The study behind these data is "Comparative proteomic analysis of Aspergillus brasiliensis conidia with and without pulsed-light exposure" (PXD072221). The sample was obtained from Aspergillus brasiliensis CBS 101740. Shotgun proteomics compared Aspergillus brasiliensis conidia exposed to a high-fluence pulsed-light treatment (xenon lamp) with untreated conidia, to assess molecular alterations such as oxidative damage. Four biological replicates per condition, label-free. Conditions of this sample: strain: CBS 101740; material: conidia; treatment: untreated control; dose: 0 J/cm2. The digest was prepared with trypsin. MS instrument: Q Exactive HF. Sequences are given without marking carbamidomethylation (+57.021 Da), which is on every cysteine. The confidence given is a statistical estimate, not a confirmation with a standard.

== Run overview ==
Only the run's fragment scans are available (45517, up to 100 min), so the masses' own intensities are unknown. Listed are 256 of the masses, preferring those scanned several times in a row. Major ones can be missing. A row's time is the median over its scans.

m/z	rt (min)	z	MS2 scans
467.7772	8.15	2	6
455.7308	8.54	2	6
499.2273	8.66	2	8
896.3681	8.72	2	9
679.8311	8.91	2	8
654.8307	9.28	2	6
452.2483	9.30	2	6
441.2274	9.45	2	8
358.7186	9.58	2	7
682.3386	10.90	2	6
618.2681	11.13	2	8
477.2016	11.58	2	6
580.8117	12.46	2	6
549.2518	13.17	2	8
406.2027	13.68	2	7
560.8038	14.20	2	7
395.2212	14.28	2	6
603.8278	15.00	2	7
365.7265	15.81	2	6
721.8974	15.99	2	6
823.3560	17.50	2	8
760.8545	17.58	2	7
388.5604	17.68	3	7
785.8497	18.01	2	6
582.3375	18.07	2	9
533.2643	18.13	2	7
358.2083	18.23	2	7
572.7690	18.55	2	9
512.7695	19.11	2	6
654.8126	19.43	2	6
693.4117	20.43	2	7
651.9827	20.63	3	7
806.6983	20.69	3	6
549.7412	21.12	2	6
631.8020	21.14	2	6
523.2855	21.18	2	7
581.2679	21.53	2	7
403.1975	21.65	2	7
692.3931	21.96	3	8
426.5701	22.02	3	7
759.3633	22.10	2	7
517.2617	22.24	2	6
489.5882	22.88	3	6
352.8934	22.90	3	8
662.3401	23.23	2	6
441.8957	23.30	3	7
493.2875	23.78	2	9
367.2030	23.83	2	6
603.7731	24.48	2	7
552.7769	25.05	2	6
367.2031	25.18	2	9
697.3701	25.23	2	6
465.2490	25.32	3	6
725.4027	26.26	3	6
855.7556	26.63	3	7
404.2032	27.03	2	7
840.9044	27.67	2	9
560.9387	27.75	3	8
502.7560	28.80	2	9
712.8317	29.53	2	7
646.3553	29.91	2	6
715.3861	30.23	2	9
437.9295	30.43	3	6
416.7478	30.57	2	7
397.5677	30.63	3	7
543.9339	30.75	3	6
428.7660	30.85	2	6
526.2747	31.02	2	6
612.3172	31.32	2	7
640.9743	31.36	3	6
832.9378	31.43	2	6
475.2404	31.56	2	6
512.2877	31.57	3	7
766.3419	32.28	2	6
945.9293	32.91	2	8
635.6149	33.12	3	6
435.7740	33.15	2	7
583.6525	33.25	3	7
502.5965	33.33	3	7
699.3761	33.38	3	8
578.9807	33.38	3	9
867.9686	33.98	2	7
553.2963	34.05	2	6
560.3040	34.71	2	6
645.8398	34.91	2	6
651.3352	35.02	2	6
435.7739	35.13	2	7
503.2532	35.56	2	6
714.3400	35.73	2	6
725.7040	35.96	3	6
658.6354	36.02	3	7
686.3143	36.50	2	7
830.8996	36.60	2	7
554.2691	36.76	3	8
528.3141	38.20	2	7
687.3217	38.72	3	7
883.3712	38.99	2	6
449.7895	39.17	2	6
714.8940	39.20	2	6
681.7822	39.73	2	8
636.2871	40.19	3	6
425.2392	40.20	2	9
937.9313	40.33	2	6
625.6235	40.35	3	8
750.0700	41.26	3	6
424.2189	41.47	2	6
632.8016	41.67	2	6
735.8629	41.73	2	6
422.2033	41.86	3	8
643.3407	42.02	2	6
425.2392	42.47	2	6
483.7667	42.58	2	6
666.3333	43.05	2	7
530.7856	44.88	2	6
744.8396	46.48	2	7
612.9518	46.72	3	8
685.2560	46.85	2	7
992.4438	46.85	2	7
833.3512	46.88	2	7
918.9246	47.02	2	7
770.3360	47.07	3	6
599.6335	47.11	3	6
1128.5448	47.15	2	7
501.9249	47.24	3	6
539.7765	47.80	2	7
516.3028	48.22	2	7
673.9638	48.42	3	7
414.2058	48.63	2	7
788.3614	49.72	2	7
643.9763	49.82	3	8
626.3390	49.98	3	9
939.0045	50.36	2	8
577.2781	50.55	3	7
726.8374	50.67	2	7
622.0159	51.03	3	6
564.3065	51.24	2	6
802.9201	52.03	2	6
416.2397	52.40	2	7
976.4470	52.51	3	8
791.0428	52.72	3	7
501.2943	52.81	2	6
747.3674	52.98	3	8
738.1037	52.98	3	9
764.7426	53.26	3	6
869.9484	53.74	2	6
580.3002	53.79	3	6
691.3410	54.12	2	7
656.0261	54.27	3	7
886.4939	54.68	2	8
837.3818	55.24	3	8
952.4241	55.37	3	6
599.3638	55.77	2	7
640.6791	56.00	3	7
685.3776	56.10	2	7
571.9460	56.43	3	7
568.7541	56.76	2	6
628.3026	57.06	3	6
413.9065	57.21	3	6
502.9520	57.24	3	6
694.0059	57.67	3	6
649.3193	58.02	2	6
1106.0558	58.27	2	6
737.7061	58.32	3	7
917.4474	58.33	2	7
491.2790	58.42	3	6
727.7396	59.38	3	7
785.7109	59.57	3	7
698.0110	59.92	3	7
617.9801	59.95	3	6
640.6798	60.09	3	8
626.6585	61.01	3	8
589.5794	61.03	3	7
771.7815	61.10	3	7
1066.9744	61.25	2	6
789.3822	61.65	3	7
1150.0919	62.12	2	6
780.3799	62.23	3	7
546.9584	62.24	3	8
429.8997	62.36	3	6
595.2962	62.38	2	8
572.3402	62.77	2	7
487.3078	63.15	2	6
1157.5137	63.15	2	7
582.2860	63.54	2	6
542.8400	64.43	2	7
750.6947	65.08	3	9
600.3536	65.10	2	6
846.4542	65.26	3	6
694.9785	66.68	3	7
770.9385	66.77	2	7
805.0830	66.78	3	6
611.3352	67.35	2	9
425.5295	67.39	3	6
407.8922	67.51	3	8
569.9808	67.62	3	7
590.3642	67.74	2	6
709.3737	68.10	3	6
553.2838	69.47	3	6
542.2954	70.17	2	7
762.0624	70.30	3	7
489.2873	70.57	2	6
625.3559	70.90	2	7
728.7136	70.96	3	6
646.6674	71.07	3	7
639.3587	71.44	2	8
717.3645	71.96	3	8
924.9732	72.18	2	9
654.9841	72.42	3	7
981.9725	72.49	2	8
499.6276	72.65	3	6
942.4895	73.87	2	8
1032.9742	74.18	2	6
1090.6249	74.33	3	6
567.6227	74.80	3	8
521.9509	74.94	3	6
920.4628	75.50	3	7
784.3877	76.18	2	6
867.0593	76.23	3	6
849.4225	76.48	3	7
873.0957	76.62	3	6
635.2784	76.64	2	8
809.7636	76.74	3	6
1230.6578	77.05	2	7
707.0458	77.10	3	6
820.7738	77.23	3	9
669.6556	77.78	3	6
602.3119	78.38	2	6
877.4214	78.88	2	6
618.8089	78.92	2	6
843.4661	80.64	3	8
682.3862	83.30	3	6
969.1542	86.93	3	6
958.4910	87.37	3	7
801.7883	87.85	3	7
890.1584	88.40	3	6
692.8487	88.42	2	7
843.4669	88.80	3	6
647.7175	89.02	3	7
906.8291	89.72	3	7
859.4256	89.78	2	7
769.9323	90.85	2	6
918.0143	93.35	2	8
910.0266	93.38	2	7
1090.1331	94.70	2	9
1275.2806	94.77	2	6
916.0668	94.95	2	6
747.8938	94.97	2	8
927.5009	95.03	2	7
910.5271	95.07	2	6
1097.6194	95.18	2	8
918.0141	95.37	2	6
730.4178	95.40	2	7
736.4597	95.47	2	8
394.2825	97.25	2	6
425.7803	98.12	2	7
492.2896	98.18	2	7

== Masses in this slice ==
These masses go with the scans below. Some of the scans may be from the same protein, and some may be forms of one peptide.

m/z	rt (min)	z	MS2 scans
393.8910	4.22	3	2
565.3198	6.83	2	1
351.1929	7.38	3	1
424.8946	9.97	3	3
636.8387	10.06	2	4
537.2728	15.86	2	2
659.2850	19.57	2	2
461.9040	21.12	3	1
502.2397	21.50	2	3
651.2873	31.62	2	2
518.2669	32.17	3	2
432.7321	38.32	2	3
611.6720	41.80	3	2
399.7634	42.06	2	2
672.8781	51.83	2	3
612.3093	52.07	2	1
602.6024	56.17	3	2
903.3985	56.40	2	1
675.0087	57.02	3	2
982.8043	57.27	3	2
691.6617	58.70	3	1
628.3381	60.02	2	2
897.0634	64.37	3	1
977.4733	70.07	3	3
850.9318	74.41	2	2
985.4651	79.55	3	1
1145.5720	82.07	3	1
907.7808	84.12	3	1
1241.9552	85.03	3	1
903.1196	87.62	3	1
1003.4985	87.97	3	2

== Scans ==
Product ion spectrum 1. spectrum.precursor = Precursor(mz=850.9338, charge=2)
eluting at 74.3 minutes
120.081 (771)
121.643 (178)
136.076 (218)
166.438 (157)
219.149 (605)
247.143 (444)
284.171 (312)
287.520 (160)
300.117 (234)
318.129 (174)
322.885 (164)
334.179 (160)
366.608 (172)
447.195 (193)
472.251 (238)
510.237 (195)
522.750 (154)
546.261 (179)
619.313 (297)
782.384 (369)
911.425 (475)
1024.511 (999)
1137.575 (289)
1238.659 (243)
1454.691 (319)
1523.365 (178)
Proposed sequence: VFSETILEYFSTHK (confident)
Assigned peaks: imm(F) at 120.08; imm(Y) at 136.08; a2 at 219.15; b2 at 247.14; y2 at 284.17; int. SET-H2O at 300.12; int. SET at 318.13; b3 at 334.18; y4 at 472.25; b5-H2O at 546.26; y5 at 619.31; y6 at 782.38; y7 at 911.43; y8 at 1024.51; y9 at 1137.58; y10 at 1238.66; y12 at 1454.69

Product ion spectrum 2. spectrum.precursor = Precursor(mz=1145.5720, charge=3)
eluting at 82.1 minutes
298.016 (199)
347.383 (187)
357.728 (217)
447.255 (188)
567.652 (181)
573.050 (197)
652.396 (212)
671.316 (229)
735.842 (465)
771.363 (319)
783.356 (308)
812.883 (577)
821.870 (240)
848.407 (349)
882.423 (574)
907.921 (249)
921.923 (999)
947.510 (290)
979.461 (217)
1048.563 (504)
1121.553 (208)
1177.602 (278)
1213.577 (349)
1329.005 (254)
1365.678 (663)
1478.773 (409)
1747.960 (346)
Proposed sequence: RGETHMAVSMLQEATAEILSTETSATQLSAAAK at M+1 (fairly confident)
Assigned peaks: y5 at 447.26; b12²⁺ at 671.32; b13²⁺ at 735.84; b14²⁺ at 771.36; b7 at 783.36; b15-H2O²⁺ at 812.88; b16-H2O²⁺ at 848.41; b8 at 882.42; b17²⁺ at 921.92; y10 at 947.51; y11 at 1048.56; y12 at 1177.60; b11 at 1213.58; y14 at 1365.68; y15 at 1478.77

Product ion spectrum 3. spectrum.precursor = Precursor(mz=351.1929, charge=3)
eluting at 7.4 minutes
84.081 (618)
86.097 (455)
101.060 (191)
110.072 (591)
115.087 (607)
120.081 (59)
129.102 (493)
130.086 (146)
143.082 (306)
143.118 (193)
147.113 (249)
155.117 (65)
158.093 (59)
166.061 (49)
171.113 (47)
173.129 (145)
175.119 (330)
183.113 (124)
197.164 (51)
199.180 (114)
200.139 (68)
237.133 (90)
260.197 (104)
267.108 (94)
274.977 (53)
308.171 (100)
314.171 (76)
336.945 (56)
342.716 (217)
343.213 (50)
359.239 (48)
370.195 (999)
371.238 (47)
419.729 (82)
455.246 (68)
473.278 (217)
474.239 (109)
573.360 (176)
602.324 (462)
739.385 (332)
Proposed sequence: AAAVHENALR (confident)
Assigned peaks: imm(L/I) at 86.10; imm(H) at 110.07; a2 at 115.09; b2 at 143.08; int. AV-CO at 143.12; y1-NH3 at 158.09; int. AV at 171.11; y1 at 175.12; int. VH at 237.13; int. HE at 267.11; int. AVH at 308.17; y3 at 359.24; y6²⁺ at 370.20; y7²⁺ at 419.73; y8²⁺ at 455.25; y4 at 473.28; y5 at 602.32; y6 at 739.39

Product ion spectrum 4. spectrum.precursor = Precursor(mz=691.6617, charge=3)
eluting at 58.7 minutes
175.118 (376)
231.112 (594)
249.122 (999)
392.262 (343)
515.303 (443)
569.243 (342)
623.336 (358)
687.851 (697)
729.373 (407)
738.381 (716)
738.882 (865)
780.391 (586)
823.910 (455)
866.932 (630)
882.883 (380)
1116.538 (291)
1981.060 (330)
Proposed sequence: EFSSM[Oxidation]TESEVRNWVSIR (fairly confident)
Assigned peaks: y1 at 175.12; a2 at 249.12; y8²⁺ at 515.30; y10²⁺ at 623.34; y11²⁺ at 687.85; y12-H2O²⁺ at 729.37; y12²⁺ at 738.38; y12²⁺ isotope at 738.88

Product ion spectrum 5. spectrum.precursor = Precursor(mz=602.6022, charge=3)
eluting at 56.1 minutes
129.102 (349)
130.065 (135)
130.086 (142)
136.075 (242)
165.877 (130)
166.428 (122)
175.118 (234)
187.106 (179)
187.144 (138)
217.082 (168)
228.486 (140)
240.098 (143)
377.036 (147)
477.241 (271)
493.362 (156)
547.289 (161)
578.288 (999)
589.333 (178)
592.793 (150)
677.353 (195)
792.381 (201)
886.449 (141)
Proposed sequence: DTSNASSFGFDVTSSQR (fairly confident)
Assigned peaks: y1 at 175.12; b2 at 217.08; y4 at 477.24; y5 at 578.29; y6 at 677.35; y7 at 792.38

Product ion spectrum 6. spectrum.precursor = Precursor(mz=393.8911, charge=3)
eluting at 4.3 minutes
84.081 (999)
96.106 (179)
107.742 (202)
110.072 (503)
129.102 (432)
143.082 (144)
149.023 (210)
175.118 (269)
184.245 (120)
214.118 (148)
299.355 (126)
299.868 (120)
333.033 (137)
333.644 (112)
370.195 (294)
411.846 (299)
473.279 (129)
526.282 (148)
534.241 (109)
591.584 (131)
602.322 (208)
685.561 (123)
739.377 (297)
Relative to scan 3, this peptide measures about 128.09 Da heavier. Shared peaks include that scan's y1, y4, y5, y6 and y6²⁺.
Proposed sequence: KAAAVHENALR (confident)
Assigned peaks: imm(K-NH3) at 84.08; imm(H) at 110.07; y1 at 175.12; int. AAA at 214.12; y6²⁺ at 370.20; y4 at 473.28; y10²⁺ at 526.28; y5 at 602.32; y6 at 739.38

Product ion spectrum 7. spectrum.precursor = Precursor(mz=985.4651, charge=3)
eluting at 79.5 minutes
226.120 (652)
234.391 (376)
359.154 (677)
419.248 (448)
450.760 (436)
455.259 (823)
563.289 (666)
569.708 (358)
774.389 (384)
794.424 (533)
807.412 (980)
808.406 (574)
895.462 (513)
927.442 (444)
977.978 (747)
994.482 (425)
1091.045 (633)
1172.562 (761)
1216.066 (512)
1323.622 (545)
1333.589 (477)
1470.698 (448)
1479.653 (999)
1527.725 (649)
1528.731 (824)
Proposed sequence: DKDYSYNLANQLGFGDNKDFVELMR at M+2 (fairly confident)
Assigned peaks: b2-H2O at 226.12; b3 at 359.15; y3 at 419.25; y6 at 794.42; y19²⁺ at 1091.05; y20²⁺ at 1172.56; y21²⁺ at 1216.07; y11 at 1323.62; y12 at 1470.70; y13 at 1527.73; y13 isotope at 1528.73

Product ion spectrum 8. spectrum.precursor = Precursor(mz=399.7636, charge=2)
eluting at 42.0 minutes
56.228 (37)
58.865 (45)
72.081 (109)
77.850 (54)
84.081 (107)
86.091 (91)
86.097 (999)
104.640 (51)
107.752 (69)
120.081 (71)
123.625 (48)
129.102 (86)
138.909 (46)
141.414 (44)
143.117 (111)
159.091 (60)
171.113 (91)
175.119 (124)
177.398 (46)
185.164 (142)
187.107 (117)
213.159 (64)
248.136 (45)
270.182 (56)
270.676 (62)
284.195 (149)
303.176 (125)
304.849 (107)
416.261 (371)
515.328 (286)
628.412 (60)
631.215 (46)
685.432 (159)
Proposed sequence: LGLVIAGR (confident)
Assigned peaks: imm(V) at 72.08; imm(L/I) at 86.10; a2 at 143.12; b2 at 171.11; y1 at 175.12; int. LV-CO at 185.16; int. LV at 213.16; int. GLV at 270.18; b3 at 284.20; y3 at 303.18; y4 at 416.26; y5 at 515.33; y6 at 628.41; y7 at 685.43

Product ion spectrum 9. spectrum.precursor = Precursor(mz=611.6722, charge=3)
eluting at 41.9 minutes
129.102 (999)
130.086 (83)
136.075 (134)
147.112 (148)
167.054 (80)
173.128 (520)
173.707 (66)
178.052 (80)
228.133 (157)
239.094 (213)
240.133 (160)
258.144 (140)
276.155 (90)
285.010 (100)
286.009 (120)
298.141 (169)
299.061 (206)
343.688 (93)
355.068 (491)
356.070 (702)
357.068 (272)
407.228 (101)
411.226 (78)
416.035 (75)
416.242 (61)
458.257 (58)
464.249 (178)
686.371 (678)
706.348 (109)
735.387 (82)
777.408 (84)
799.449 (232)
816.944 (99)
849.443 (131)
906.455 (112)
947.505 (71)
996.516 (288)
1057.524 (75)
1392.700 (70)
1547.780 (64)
Proposed sequence: SLKETFAEKLPAEIEK (confident)
Assigned peaks: y1-H2O at 129.10; y1-NH3 at 130.09; y1 at 147.11; a2 at 173.13; y2-H2O at 258.14; y2 at 276.16; int. PAE at 298.14; y6²⁺ at 343.69; int. LPAE at 411.23; b4 at 458.26; y6 at 686.37; b7 at 777.41; y7 at 799.45; y14²⁺ at 816.94; b8 at 906.46

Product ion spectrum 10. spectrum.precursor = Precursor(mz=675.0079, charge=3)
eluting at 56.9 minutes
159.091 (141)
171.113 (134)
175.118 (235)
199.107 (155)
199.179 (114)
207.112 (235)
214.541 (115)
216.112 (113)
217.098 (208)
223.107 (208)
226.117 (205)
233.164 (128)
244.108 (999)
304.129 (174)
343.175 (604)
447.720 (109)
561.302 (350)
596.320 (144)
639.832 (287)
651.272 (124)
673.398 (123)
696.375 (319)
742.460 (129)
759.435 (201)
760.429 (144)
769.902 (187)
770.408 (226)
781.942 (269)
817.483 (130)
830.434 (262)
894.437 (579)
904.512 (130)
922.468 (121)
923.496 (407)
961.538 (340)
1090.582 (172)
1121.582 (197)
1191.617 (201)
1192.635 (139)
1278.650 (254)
Proposed sequence: FSSYFLSTEGSSLKLNSR (confident)
Assigned peaks: y1 at 175.12; a2 at 207.11; b2-H2O at 217.10; b3-H2O at 304.13; y11²⁺ at 596.32; y12²⁺ at 639.83; y13²⁺ at 696.38; y14²⁺ at 769.90; y14²⁺ isotope at 770.41; y7 at 817.48; y8 at 904.51; y9 at 961.54; y10 at 1090.58; y11 at 1191.62; y12 at 1278.65

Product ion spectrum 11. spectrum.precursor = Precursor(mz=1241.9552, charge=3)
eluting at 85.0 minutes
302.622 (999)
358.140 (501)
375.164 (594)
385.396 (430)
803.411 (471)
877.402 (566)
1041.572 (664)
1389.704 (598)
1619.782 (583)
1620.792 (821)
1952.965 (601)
Proposed sequence: NPYPNVDAHSGVLLQYYGLTEANYYTVLFGVSR at M+3 (tentative)
Assigned peaks: b3-NH3 at 358.14; b3 at 375.16; b15²⁺ at 803.41; y9 at 1041.57; y12 at 1389.70; y14 at 1619.78; y14 isotope at 1620.79; y17 at 1952.97

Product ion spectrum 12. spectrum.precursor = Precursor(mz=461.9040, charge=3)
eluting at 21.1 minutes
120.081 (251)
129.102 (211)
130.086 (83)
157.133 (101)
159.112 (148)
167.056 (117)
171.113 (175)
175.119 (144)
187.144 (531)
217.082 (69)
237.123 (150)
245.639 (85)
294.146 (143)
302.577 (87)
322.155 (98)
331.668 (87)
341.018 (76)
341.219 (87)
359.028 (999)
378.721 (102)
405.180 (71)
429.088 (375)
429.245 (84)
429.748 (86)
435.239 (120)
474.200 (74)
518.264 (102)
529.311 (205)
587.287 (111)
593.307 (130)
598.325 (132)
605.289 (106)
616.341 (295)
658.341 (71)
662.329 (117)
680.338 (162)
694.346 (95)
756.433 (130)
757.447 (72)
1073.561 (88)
Proposed sequence: KEM[Oxidation]LSVSGTIM[Oxidation]R (confident)
Assigned peaks: y1 at 175.12; b5-H2O²⁺ at 294.15; y2 at 322.16; y6-H2O²⁺ at 331.67; b3 at 405.18; y3 at 435.24; b4 at 518.26; y5-CH4SO at 529.31; b5-H2O at 587.29; y5 at 593.31; y6-CH4SO at 616.34; y6-H2O at 662.33; y6 at 680.34

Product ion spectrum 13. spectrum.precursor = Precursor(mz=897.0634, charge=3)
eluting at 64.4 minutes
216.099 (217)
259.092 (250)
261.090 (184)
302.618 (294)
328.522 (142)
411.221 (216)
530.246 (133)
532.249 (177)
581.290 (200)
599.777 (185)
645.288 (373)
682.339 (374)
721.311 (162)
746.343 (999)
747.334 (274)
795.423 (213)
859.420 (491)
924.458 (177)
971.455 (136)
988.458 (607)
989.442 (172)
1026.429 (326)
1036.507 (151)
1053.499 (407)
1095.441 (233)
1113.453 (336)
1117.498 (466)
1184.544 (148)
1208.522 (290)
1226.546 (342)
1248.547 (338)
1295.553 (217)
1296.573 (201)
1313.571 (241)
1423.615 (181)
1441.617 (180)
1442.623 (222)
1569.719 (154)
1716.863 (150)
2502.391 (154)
Proposed sequence: STQGWAHEESLSQMEEITSM[Oxidation]YTK (confident)
Assigned peaks: int. SQ at 216.10; int. EE at 259.09; int. ME at 261.09; y3 at 411.22; y5-CH4SO at 581.29; y5 at 645.29; y6-CH4SO at 682.34; b13²⁺ at 721.31; y6 at 746.34; y7-CH4SO at 795.42; y7 at 859.42; y8-CH4SO at 924.46; y8 at 988.46; b9 at 1026.43; y9-CH4SO at 1053.50; b10-H2O at 1095.44; b10 at 1113.45; y9 at 1117.50; y10-CH4SO at 1184.54; b11-H2O at 1208.52; b11 at 1226.55; y10 at 1248.55; b12-H2O at 1295.55; b12 at 1313.57; b13-H2O at 1423.62; b13 at 1441.62; b13 isotope at 1442.62

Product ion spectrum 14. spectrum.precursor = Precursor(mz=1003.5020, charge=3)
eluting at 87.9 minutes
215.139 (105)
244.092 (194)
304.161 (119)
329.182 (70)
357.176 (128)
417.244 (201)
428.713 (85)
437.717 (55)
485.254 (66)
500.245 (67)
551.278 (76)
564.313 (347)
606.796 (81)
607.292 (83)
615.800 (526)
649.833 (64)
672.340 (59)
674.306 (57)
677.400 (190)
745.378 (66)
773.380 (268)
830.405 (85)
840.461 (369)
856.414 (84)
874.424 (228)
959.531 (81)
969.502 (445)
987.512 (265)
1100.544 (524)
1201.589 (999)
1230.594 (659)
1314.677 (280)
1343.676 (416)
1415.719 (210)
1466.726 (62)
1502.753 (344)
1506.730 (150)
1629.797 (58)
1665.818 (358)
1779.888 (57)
Proposed sequence: VREDSSVTLNEIYSTLTMEYLFLER (confident)
Assigned peaks: int. TL at 215.14; int. NE at 244.09; y2 at 304.16; int. TLN at 329.18; int. LNE at 357.18; y3 at 417.24; b8-H2O²⁺ at 428.71; b8²⁺ at 437.72; y7²⁺ at 485.25; b4 at 500.25; b10²⁺ at 551.28; y4 at 564.31; b11-H2O²⁺ at 606.80; b11-NH3²⁺ at 607.29; b11²⁺ at 615.80; b12²⁺ at 672.34; b6 at 674.31; y5 at 677.40; a7 at 745.38; b7 at 773.38; y6 at 840.46; b8-H2O at 856.41; b8 at 874.42; y7 at 969.50; b9 at 987.51; y8 at 1100.54; y9 at 1201.59; b11 at 1230.59; y10 at 1314.68; b12 at 1343.68; y11 at 1415.72; y12 at 1502.75; b13 at 1506.73; y13 at 1665.82

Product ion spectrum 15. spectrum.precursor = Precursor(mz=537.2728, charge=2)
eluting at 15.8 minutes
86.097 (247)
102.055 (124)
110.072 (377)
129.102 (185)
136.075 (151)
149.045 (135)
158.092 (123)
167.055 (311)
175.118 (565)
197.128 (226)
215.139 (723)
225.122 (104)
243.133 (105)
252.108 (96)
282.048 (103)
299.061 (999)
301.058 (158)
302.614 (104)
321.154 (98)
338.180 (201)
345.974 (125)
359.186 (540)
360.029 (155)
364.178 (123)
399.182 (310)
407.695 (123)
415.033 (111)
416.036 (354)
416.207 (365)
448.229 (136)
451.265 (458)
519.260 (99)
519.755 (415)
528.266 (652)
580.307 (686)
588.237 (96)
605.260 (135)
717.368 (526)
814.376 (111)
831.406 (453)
Proposed sequence: ELNHELYR (confident)
Assigned peaks: imm(L/I) at 86.10; a1 at 102.06; imm(H) at 110.07; imm(Y) at 136.08; y1-NH3 at 158.09; y1 at 175.12; a2 at 215.14; b2-H2O at 225.12; b2 at 243.13; int. NH at 252.11; y2-NH3 at 321.15; y2 at 338.18; y5²⁺ at 359.19; y6-NH3²⁺ at 407.70; y6²⁺ at 416.21; y3 at 451.27; precursor-H2O²⁺ at 528.27; y4 at 580.31; b5-H2O at 605.26; y5 at 717.37; y6-NH3 at 814.38; y6 at 831.41

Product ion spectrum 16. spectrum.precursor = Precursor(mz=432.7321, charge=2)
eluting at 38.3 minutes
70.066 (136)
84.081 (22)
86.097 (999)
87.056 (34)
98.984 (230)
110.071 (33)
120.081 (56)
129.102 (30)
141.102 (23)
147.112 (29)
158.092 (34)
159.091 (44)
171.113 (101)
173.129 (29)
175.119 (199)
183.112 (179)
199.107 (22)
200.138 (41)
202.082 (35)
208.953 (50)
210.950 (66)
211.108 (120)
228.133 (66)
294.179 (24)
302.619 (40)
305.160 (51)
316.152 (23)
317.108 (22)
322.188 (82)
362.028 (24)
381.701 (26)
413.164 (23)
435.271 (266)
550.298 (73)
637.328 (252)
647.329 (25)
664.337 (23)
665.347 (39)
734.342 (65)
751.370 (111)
Proposed sequence: LNSDLFR (confident)
Assigned peaks: imm(L/I) at 86.10; imm(N) at 87.06; imm(F) at 120.08; y1-NH3 at 158.09; y1 at 175.12; a2 at 200.14; int. NS at 202.08; b2-NH3 at 211.11; b2 at 228.13; y2-NH3 at 305.16; int. SDL at 316.15; int. NSD at 317.11; y2 at 322.19; b4-NH3 at 413.16; y3 at 435.27; y4 at 550.30; y5 at 637.33; y6-NH3 at 734.34; y6 at 751.37

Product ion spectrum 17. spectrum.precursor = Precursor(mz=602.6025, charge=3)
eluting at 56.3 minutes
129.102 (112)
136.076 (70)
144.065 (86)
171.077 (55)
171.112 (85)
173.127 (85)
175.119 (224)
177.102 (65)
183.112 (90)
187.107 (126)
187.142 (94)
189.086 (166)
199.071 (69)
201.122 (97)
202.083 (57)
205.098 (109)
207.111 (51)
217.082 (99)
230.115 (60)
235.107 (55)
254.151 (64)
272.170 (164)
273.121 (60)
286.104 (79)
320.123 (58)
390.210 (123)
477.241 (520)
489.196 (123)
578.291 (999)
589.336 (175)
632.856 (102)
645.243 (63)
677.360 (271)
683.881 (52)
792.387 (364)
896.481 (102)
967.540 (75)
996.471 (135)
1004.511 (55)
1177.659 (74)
The same precursor as scan 5 and at about the same time. Shared peaks include that scan's b2, y1, y4, y5, y6 and y7.
Proposed sequence: DTSNASSFGFDVTSSQR (confident)
Assigned peaks: int. VT-CO at 173.13; y1 at 175.12; int. FG-CO at 177.10; int. VT-H2O at 183.11; a2 at 189.09; b2-H2O at 199.07; int. VT at 201.12; int. SN at 202.08; int. FG at 205.10; b2 at 217.08; int. SF at 235.11; int. SNA at 273.12; b3-H2O at 286.10; int. GFD at 320.12; y3 at 390.21; y4 at 477.24; b5 at 489.20; y5 at 578.29; b7-H2O at 645.24; y6 at 677.36; y7 at 792.39; y9 at 996.47

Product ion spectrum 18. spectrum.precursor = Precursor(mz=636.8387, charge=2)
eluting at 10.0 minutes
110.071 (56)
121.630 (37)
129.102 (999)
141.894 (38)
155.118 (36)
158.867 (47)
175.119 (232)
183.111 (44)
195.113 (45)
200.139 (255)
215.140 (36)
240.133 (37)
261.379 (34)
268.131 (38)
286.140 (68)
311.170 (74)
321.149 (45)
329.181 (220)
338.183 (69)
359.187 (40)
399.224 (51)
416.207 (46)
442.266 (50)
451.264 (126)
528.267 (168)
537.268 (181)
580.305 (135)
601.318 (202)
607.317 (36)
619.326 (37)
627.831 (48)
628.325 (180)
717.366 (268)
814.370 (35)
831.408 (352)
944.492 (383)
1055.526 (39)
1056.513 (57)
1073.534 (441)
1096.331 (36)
Against scan 15, this peptide measures about 199.13 Da heavier. The peaks in common include that scan's y1, y2, y3, y4, y5, y5²⁺, y6 and y6²⁺. Shifted by that mass: scan 15's b2 to 442.27 (b4 here).
Proposed sequence: AKELNHELYR (confident)
Assigned peaks: imm(H) at 110.07; y1 at 175.12; b2-NH3 at 183.11; b2 at 200.14; b3-H2O at 311.17; b3 at 329.18; y2 at 338.18; y5²⁺ at 359.19; y6²⁺ at 416.21; b4 at 442.27; y3 at 451.26; y8-H2O²⁺ at 528.27; y8²⁺ at 537.27; y4 at 580.31; y9²⁺ at 601.32; precursor-H2O²⁺ at 627.83; precursor-NH3²⁺ at 628.33; y5 at 717.37; y6 at 831.41; y7 at 944.49; y8-H2O at 1055.53; y8-NH3 at 1056.51; y8 at 1073.53

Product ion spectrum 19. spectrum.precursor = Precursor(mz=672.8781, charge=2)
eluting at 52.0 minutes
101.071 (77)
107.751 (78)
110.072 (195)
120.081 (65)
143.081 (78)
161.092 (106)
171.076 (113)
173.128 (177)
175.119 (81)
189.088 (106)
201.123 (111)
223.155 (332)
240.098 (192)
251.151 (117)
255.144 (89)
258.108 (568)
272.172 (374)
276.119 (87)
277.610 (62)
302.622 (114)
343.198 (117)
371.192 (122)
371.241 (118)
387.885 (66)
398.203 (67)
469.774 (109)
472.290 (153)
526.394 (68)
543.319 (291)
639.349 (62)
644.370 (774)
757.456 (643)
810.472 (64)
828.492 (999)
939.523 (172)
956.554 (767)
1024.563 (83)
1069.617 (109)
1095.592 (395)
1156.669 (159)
Proposed sequence: STSLQALTATVPR (confident)
Assigned peaks: imm(Q) at 101.07; a2 at 161.09; b2-H2O at 171.08; int. SL-CO at 173.13; y1 at 175.12; b2 at 189.09; int. SL at 201.12; y2-NH3 at 255.14; b3-H2O at 258.11; y2 at 272.17; b3 at 276.12; b4-H2O at 371.19; y3 at 371.24; y9-H2O²⁺ at 469.77; y4 at 472.29; y5 at 543.32; y6 at 644.37; y7 at 757.46; y8 at 828.49; y9-NH3 at 939.52; y9 at 956.55; y11 at 1156.67

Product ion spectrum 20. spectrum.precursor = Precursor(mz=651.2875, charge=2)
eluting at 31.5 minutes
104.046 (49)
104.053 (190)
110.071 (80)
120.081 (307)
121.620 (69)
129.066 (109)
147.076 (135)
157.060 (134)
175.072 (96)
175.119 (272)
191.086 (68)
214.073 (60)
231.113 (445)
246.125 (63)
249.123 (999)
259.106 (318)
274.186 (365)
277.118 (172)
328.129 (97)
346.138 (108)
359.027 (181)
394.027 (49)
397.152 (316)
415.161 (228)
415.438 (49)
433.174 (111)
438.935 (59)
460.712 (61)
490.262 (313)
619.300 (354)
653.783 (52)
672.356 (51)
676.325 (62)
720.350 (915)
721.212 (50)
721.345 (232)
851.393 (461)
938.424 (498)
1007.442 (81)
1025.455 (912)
Proposed sequence: EFSSMTESEVR (confident)
Assigned peaks: imm(M) at 104.05; imm(F) at 120.08; int. SS-CO at 147.08; int. SS-H2O at 157.06; int. SS at 175.07; y1 at 175.12; a2 at 249.12; b2-H2O at 259.11; y2 at 274.19; b2 at 277.12; b3-H2O at 346.14; b4-H2O at 433.17; y8-H2O²⁺ at 460.71; y4 at 490.26; y5 at 619.30; y6 at 720.35; y7 at 851.39; y8 at 938.42; y9-H2O at 1007.44; y9 at 1025.46

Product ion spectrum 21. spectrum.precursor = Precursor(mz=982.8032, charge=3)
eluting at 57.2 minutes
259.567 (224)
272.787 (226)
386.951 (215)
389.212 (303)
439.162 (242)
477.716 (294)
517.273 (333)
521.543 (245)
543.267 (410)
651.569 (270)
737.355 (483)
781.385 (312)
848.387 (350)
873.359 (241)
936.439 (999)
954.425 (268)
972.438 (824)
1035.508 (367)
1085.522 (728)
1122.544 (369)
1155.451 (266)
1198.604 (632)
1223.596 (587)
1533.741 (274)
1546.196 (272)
Proposed sequence: HASTVEM[Oxidation]TVLLSQM[Oxidation]YTSVAQGYQNQK (fairly confident)
Assigned peaks: y3 at 389.21; int. QM[Oxidation]Y at 439.16; b9-H2O²⁺ at 477.72; y4 at 517.27; b10²⁺ at 543.27; y6 at 737.36; y7-NH3 at 848.39; b8 at 873.36; y8 at 936.44; b9-H2O at 954.43; b9 at 972.44; y9 at 1035.51; b10 at 1085.52; y10 at 1122.54; b11 at 1198.60; y11 at 1223.60

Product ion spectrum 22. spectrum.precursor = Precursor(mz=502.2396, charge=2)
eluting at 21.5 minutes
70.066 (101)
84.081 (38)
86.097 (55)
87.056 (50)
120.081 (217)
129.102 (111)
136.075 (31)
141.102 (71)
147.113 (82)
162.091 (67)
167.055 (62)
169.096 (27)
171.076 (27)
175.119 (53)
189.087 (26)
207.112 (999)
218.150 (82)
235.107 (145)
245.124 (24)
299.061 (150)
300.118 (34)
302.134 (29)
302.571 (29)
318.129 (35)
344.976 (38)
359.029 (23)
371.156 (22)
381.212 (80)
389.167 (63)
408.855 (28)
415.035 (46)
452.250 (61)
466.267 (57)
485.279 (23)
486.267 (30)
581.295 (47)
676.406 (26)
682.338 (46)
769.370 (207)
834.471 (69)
Proposed sequence: SFSTEAYAK (confident)
Assigned peaks: imm(K-NH3) at 84.08; imm(F) at 120.08; y1-H2O at 129.10; imm(Y) at 136.08; y1 at 147.11; int. ST-H2O at 171.08; int. ST at 189.09; a2 at 207.11; y2 at 218.15; b2 at 235.11; int. STE-H2O at 300.12; int. TEA at 302.13; int. STE at 318.13; y3 at 381.21; int. STEA at 389.17; y4 at 452.25; y5 at 581.30; y6 at 682.34; y7 at 769.37

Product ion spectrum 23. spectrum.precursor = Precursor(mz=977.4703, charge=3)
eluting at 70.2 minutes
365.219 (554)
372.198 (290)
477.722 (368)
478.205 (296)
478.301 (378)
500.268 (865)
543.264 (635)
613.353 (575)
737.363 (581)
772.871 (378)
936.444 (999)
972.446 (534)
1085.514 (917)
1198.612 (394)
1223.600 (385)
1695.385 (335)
Compared with scan 21, this peptide measures about 16.00 Da lighter. Shared peaks include scan 21's b9, b10, b10²⁺, b11, y6, y8 and y11.
Proposed sequence: HASTVEM[Oxidation]TVLLSQMYTSVAQGYQNQK (fairly confident)
Assigned peaks: b9-H2O²⁺ at 477.72; b10²⁺ at 543.26; y6 at 737.36; b14²⁺ at 772.87; y8 at 936.44; b9 at 972.45; b10 at 1085.51; b11 at 1198.61; y11 at 1223.60

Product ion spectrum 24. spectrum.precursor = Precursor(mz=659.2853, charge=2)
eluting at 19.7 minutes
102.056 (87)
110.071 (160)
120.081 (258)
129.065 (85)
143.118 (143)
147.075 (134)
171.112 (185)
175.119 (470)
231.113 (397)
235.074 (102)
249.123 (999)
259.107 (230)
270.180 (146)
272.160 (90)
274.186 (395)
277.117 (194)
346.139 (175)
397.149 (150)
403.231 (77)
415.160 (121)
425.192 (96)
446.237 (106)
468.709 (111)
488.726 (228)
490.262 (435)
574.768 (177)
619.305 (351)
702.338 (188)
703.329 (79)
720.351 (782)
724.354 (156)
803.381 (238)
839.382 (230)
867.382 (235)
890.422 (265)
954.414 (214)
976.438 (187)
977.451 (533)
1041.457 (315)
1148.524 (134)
Compared with scan 20, the neutral mass is about 16.00 Da heavier. The peaks in common include that scan's b2, y1, y2, y4, y5 and y6. Shifted by that mass: scan 20's y7 to 867.38, y8 to 954.41, y9 to 1041.46.
Proposed sequence: EFSSM[Oxidation]TESEVR (confident)
Assigned peaks: a1 at 102.06; imm(F) at 120.08; y1 at 175.12; int. SM[Oxidation] at 235.07; a2 at 249.12; b2-H2O at 259.11; y2 at 274.19; b2 at 277.12; b3-H2O at 346.14; y3 at 403.23; y7-H2O²⁺ at 425.19; y8-H2O²⁺ at 468.71; y4 at 490.26; y5 at 619.31; y6-H2O at 702.34; y6-NH3 at 703.33; y6 at 720.35; y7 at 867.38; y8-CH4SO at 890.42; y8 at 954.41; y9-CH4SO at 977.45; y9 at 1041.46

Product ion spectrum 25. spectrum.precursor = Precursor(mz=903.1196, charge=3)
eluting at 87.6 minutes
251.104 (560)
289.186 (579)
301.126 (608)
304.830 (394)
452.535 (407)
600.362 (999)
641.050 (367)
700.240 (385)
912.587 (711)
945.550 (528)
Proposed sequence: DYWNYTFEDSMDLIAKLPTIAAK at M+2 (tentative)
Assigned peaks: a2 at 251.10; y3 at 289.19; y6 at 600.36; y9 at 912.59

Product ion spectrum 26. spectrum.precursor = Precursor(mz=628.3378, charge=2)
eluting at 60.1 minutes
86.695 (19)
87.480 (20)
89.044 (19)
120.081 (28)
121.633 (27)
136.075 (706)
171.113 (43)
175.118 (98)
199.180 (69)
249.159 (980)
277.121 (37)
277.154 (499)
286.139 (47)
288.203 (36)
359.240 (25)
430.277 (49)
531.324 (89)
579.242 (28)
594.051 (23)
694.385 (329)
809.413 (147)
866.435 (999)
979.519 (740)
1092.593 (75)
Proposed sequence: YLIGDYTAAIR (confident)
Assigned peaks: imm(Y) at 136.08; int. IG at 171.11; y1 at 175.12; a2 at 249.16; b2 at 277.15; int. IGD at 286.14; y2 at 288.20; y3 at 359.24; y4 at 430.28; y5 at 531.32; y6 at 694.39; y7 at 809.41; y8 at 866.44; y9 at 979.52; y10 at 1092.59

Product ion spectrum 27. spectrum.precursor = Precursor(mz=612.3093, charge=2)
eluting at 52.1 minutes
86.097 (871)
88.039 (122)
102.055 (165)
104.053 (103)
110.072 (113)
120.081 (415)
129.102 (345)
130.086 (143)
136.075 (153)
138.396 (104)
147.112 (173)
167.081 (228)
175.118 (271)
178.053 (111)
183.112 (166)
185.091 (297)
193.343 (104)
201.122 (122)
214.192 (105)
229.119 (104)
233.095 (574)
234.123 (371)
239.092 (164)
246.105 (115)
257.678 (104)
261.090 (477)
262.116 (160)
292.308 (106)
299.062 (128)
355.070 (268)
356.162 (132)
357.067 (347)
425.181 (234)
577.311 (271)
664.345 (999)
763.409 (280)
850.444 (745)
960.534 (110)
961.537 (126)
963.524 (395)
Proposed sequence: EMLSVSGTIMR (confident)
Assigned peaks: imm(L/I) at 86.10; a1 at 102.06; imm(M) at 104.05; y1 at 175.12; int. LS-H2O at 183.11; int. LS at 201.12; a2 at 233.10; int. SGT at 246.11; b2 at 261.09; b3-H2O at 356.16; y5 at 577.31; y6 at 664.35; y7 at 763.41; y8 at 850.44; y9 at 963.52

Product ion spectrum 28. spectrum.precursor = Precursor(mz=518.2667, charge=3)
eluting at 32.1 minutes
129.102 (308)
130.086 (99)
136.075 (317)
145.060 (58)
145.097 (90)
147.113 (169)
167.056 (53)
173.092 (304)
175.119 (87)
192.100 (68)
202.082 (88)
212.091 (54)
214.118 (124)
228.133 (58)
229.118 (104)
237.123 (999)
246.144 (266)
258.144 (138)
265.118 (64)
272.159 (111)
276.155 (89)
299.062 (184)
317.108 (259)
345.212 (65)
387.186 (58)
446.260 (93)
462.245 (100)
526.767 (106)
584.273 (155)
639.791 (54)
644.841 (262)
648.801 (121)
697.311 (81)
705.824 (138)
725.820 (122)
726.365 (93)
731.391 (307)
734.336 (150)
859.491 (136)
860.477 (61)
Proposed sequence: TYSNDLKGVEGIEK (confident)
Assigned peaks: y1-H2O at 129.10; y1-NH3 at 130.09; imm(Y) at 136.08; y1 at 147.11; int. SN at 202.08; int. DL at 229.12; a2 at 237.12; y2-H2O at 258.14; b2 at 265.12; y2 at 276.16; int. SND at 317.11; y4 at 446.26; y12²⁺ at 644.84; y13²⁺ at 726.37; y7 at 731.39; y8 at 859.49

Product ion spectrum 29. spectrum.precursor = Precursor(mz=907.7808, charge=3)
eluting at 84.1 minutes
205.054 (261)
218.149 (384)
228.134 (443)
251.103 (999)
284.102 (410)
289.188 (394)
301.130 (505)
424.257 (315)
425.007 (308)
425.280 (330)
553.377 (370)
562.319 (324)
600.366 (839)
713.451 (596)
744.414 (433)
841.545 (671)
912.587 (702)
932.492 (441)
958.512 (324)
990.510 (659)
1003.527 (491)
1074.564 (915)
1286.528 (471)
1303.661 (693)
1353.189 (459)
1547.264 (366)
Proposed sequence: DYWNYTFEDSM[Oxidation]DLIAKLPTIAAK (fairly confident)
Assigned peaks: y2 at 218.15; a2 at 251.10; y3 at 289.19; int. WN at 301.13; y6 at 600.37; y7 at 713.45; y14²⁺ at 744.41; y8 at 841.55; y9 at 912.59; y18-CH4SO²⁺ at 958.51; y18²⁺ at 990.51; y22²⁺ at 1303.66

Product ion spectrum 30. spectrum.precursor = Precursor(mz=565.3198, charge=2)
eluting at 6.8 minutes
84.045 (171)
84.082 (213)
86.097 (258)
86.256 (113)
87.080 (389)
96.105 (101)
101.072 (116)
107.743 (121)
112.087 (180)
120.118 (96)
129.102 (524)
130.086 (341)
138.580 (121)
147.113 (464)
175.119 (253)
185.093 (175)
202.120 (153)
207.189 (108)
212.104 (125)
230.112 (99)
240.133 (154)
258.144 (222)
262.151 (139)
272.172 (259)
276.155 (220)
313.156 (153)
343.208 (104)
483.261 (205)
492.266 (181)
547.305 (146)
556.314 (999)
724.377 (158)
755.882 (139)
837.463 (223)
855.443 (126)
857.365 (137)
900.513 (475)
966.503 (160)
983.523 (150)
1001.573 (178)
Proposed sequence: QTAANRVIEK (leaning)
Assigned peaks: imm(E-H2O) at 84.05; imm(K-NH3) at 84.08; imm(L/I) at 86.10; a1 at 101.07; imm(R-NH3) at 112.09; y1-H2O at 129.10; y1-NH3 at 130.09; y1 at 147.11; a2 at 202.12; b2-H2O at 212.10; b2 at 230.11; y2-H2O at 258.14; y2 at 276.16; b6-NH3²⁺ at 313.16; b9-H2O²⁺ at 483.26; b9²⁺ at 492.27; precursor-H2O²⁺ at 556.31; b7-NH3 at 724.38; b8-NH3 at 837.46; y8 at 900.51; b9-NH3 at 966.50; b9 at 983.52; y9 at 1001.57

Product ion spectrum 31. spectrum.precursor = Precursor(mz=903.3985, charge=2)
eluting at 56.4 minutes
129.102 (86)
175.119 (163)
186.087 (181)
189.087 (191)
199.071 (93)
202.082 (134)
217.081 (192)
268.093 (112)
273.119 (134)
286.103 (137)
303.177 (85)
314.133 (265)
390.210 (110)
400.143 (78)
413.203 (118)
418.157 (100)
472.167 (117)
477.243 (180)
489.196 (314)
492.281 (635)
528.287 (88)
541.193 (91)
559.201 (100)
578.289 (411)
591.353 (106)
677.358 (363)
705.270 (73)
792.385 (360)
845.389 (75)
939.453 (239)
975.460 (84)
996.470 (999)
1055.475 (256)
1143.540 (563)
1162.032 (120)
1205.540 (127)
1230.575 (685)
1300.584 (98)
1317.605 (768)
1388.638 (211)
Same neutral mass as scan 5, at another charge and at about the same time. The peaks in common include that scan's b2, y1, y4, y5, y6 and y7.
Proposed sequence: DTSNASSFGFDVTSSQR (confident)
Assigned peaks: y1 at 175.12; int. NA at 186.09; a2 at 189.09; b2-H2O at 199.07; int. SN at 202.08; b2 at 217.08; int. SNA at 273.12; b3-H2O at 286.10; y2 at 303.18; y3 at 390.21; b4-H2O at 400.14; b4 at 418.16; b5-NH3 at 472.17; y4 at 477.24; b5 at 489.20; b6-NH3 at 559.20; y5 at 578.29; y6 at 677.36; y7 at 792.39; y8 at 939.45; y9 at 996.47; y10 at 1143.54; y11 at 1230.58; y12-NH3 at 1300.58; y12 at 1317.61; y13 at 1388.64

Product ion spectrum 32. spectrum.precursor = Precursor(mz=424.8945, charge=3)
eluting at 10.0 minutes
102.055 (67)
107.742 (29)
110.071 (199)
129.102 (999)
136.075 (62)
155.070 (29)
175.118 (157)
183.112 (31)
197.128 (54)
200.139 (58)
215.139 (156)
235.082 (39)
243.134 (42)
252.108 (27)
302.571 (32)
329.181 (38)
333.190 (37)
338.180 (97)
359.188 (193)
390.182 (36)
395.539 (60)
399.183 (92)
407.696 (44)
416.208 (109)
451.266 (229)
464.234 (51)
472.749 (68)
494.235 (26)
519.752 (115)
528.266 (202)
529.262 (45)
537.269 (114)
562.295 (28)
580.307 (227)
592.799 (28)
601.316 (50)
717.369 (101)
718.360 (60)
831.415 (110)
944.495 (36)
Same neutral mass as scan 18, at another charge and at about the same time. Recurring here: that scan's y4, y5, y5²⁺, y6, y6²⁺, y7, y8²⁺ and y9²⁺.
Proposed sequence: AKELNHELYR (confident)
Assigned peaks: imm(E) at 102.06; imm(H) at 110.07; imm(Y) at 136.08; y1 at 175.12; b2-NH3 at 183.11; b2 at 200.14; int. EL-CO at 215.14; int. EL at 243.13; int. NH at 252.11; b3 at 329.18; y2 at 338.18; y5²⁺ at 359.19; y6-NH3²⁺ at 407.70; y6²⁺ at 416.21; y3 at 451.27; y7-NH3²⁺ at 464.23; y7²⁺ at 472.75; int. ELNH at 494.24; y8-H2O²⁺ at 528.27; y8²⁺ at 537.27; y4-H2O at 562.30; y4 at 580.31; y9-NH3²⁺ at 592.80; y9²⁺ at 601.32; y5 at 717.37; y6 at 831.42; y7 at 944.50

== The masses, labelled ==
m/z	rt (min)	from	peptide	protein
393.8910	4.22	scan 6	KAAAVHENALR	Nephrocystin 3-like N-terminal domain-containing protein (A0A1L9U3L0)
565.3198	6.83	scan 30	QTAANRVIEK (uncertain)	Nephrocystin 3-like N-terminal domain-containing protein (A0A1L9U3L0), if the peptide is right
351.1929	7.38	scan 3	AAAVHENALR	Nephrocystin 3-like N-terminal domain-containing protein (A0A1L9U3L0)
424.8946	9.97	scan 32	AKELNHELYR	Nephrocystin 3-like N-terminal domain-containing protein (A0A1L9U3L0)
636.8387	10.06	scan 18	AKELNHELYR	Nephrocystin 3-like N-terminal domain-containing protein (A0A1L9U3L0)
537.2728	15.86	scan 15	ELNHELYR	Nephrocystin 3-like N-terminal domain-containing protein (A0A1L9U3L0)
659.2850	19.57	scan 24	EFSSM[Oxidation]TESEVR	Nephrocystin 3-like N-terminal domain-containing protein (A0A1L9U3L0)
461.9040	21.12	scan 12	KEM[Oxidation]LSVSGTIM[Oxidation]R	Nephrocystin 3-like N-terminal domain-containing protein (A0A1L9U3L0)
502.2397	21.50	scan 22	SFSTEAYAK	Citrate synthase (A0A1L9UC89)
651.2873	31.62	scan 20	EFSSMTESEVR	Nephrocystin 3-like N-terminal domain-containing protein (A0A1L9U3L0)
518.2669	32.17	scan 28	TYSNDLKGVEGIEK	Nephrocystin 3-like N-terminal domain-containing protein (A0A1L9U3L0)
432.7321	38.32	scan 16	LNSDLFR	Nephrocystin 3-like N-terminal domain-containing protein (A0A1L9U3L0)
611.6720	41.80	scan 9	SLKETFAEKLPAEIEK	Citrate synthase (A0A1L9UC89)
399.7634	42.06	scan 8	LGLVIAGR	Nephrocystin 3-like N-terminal domain-containing protein (A0A1L9U3L0)
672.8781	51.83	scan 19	STSLQALTATVPR	Nephrocystin 3-like N-terminal domain-containing protein (A0A1L9U3L0)
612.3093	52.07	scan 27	EMLSVSGTIMR	Nephrocystin 3-like N-terminal domain-containing protein (A0A1L9U3L0)
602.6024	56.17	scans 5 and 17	DTSNASSFGFDVTSSQR	Nephrocystin 3-like N-terminal domain-containing protein (A0A1L9U3L0)
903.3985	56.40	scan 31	DTSNASSFGFDVTSSQR	Nephrocystin 3-like N-terminal domain-containing protein (A0A1L9U3L0)
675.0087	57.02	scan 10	FSSYFLSTEGSSLKLNSR	Nephrocystin 3-like N-terminal domain-containing protein (A0A1L9U3L0)
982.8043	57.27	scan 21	HASTVEM[Oxidation]TVLLSQM[Oxidation]YTSVAQGYQNQK	Nephrocystin 3-like N-terminal domain-containing protein (A0A1L9U3L0)
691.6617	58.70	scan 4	EFSSM[Oxidation]TESEVRNWVSIR	Nephrocystin 3-like N-terminal domain-containing protein (A0A1L9U3L0)
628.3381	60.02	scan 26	YLIGDYTAAIR	Nephrocystin 3-like N-terminal domain-containing protein (A0A1L9U3L0)
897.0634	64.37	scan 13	STQGWAHEESLSQMEEITSM[Oxidation]YTK	Nephrocystin 3-like N-terminal domain-containing protein (A0A1L9U3L0)
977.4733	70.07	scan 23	HASTVEM[Oxidation]TVLLSQMYTSVAQGYQNQK	Nephrocystin 3-like N-terminal domain-containing protein (A0A1L9U3L0)
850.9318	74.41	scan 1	VFSETILEYFSTHK	Nephrocystin 3-like N-terminal domain-containing protein (A0A1L9U3L0)
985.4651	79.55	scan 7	DKDYSYNLANQLGFGDNKDFVELMR at M+2	Citrate synthase (A0A1L9UC89)
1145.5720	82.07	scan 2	RGETHMAVSMLQEATAEILSTETSATQLSAAAK at M+1	Nephrocystin 3-like N-terminal domain-containing protein (A0A1L9U3L0)
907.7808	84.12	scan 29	DYWNYTFEDSM[Oxidation]DLIAKLPTIAAK	Citrate synthase (A0A1L9UC89)
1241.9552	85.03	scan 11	NPYPNVDAHSGVLLQYYGLTEANYYTVLFGVSR at M+3 (uncertain)	Citrate synthase (A0A1L9UC89), if the peptide is right
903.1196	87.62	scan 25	DYWNYTFEDSMDLIAKLPTIAAK at M+2 (uncertain)	Citrate synthase (A0A1L9UC89), if the peptide is right
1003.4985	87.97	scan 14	VREDSSVTLNEIYSTLTMEYLFLER	Nephrocystin 3-like N-terminal domain-containing protein (A0A1L9U3L0)

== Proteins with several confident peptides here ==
- Scans 1, 2, 3, 4, 5, 6, 8, 10, 12, 13, 14, 15, 16, 17, 18, 19, 20, 21, 23, 24, 26, 27, 28, 31 and 32: 20 peptides of Nephrocystin 3-like N-terminal domain-containing protein (ASPBRDRAFT_211648, A0A1L9U3L0). These scans cover residues 1452-1468, 1477-1532, 1547-1556, 1562-1578, 1593-1617, 1626-1638, 1659-1676, 1680-1693, 1750-1757, 1769-1780, 1862-1872, 1889-1914, 1926-1936 and 2002-2022 of its 2059 residues. Scan 30 may belong here too.
- Scans 7, 9, 22 and 29: 4 peptides of Citrate synthase (ASPBRDRAFT_45597, A0A1L9UC89). These scans cover residues 41-56, 202-224, 241-265 and 460-468 of its 474 residues. Scans 11 and 25 may belong here too.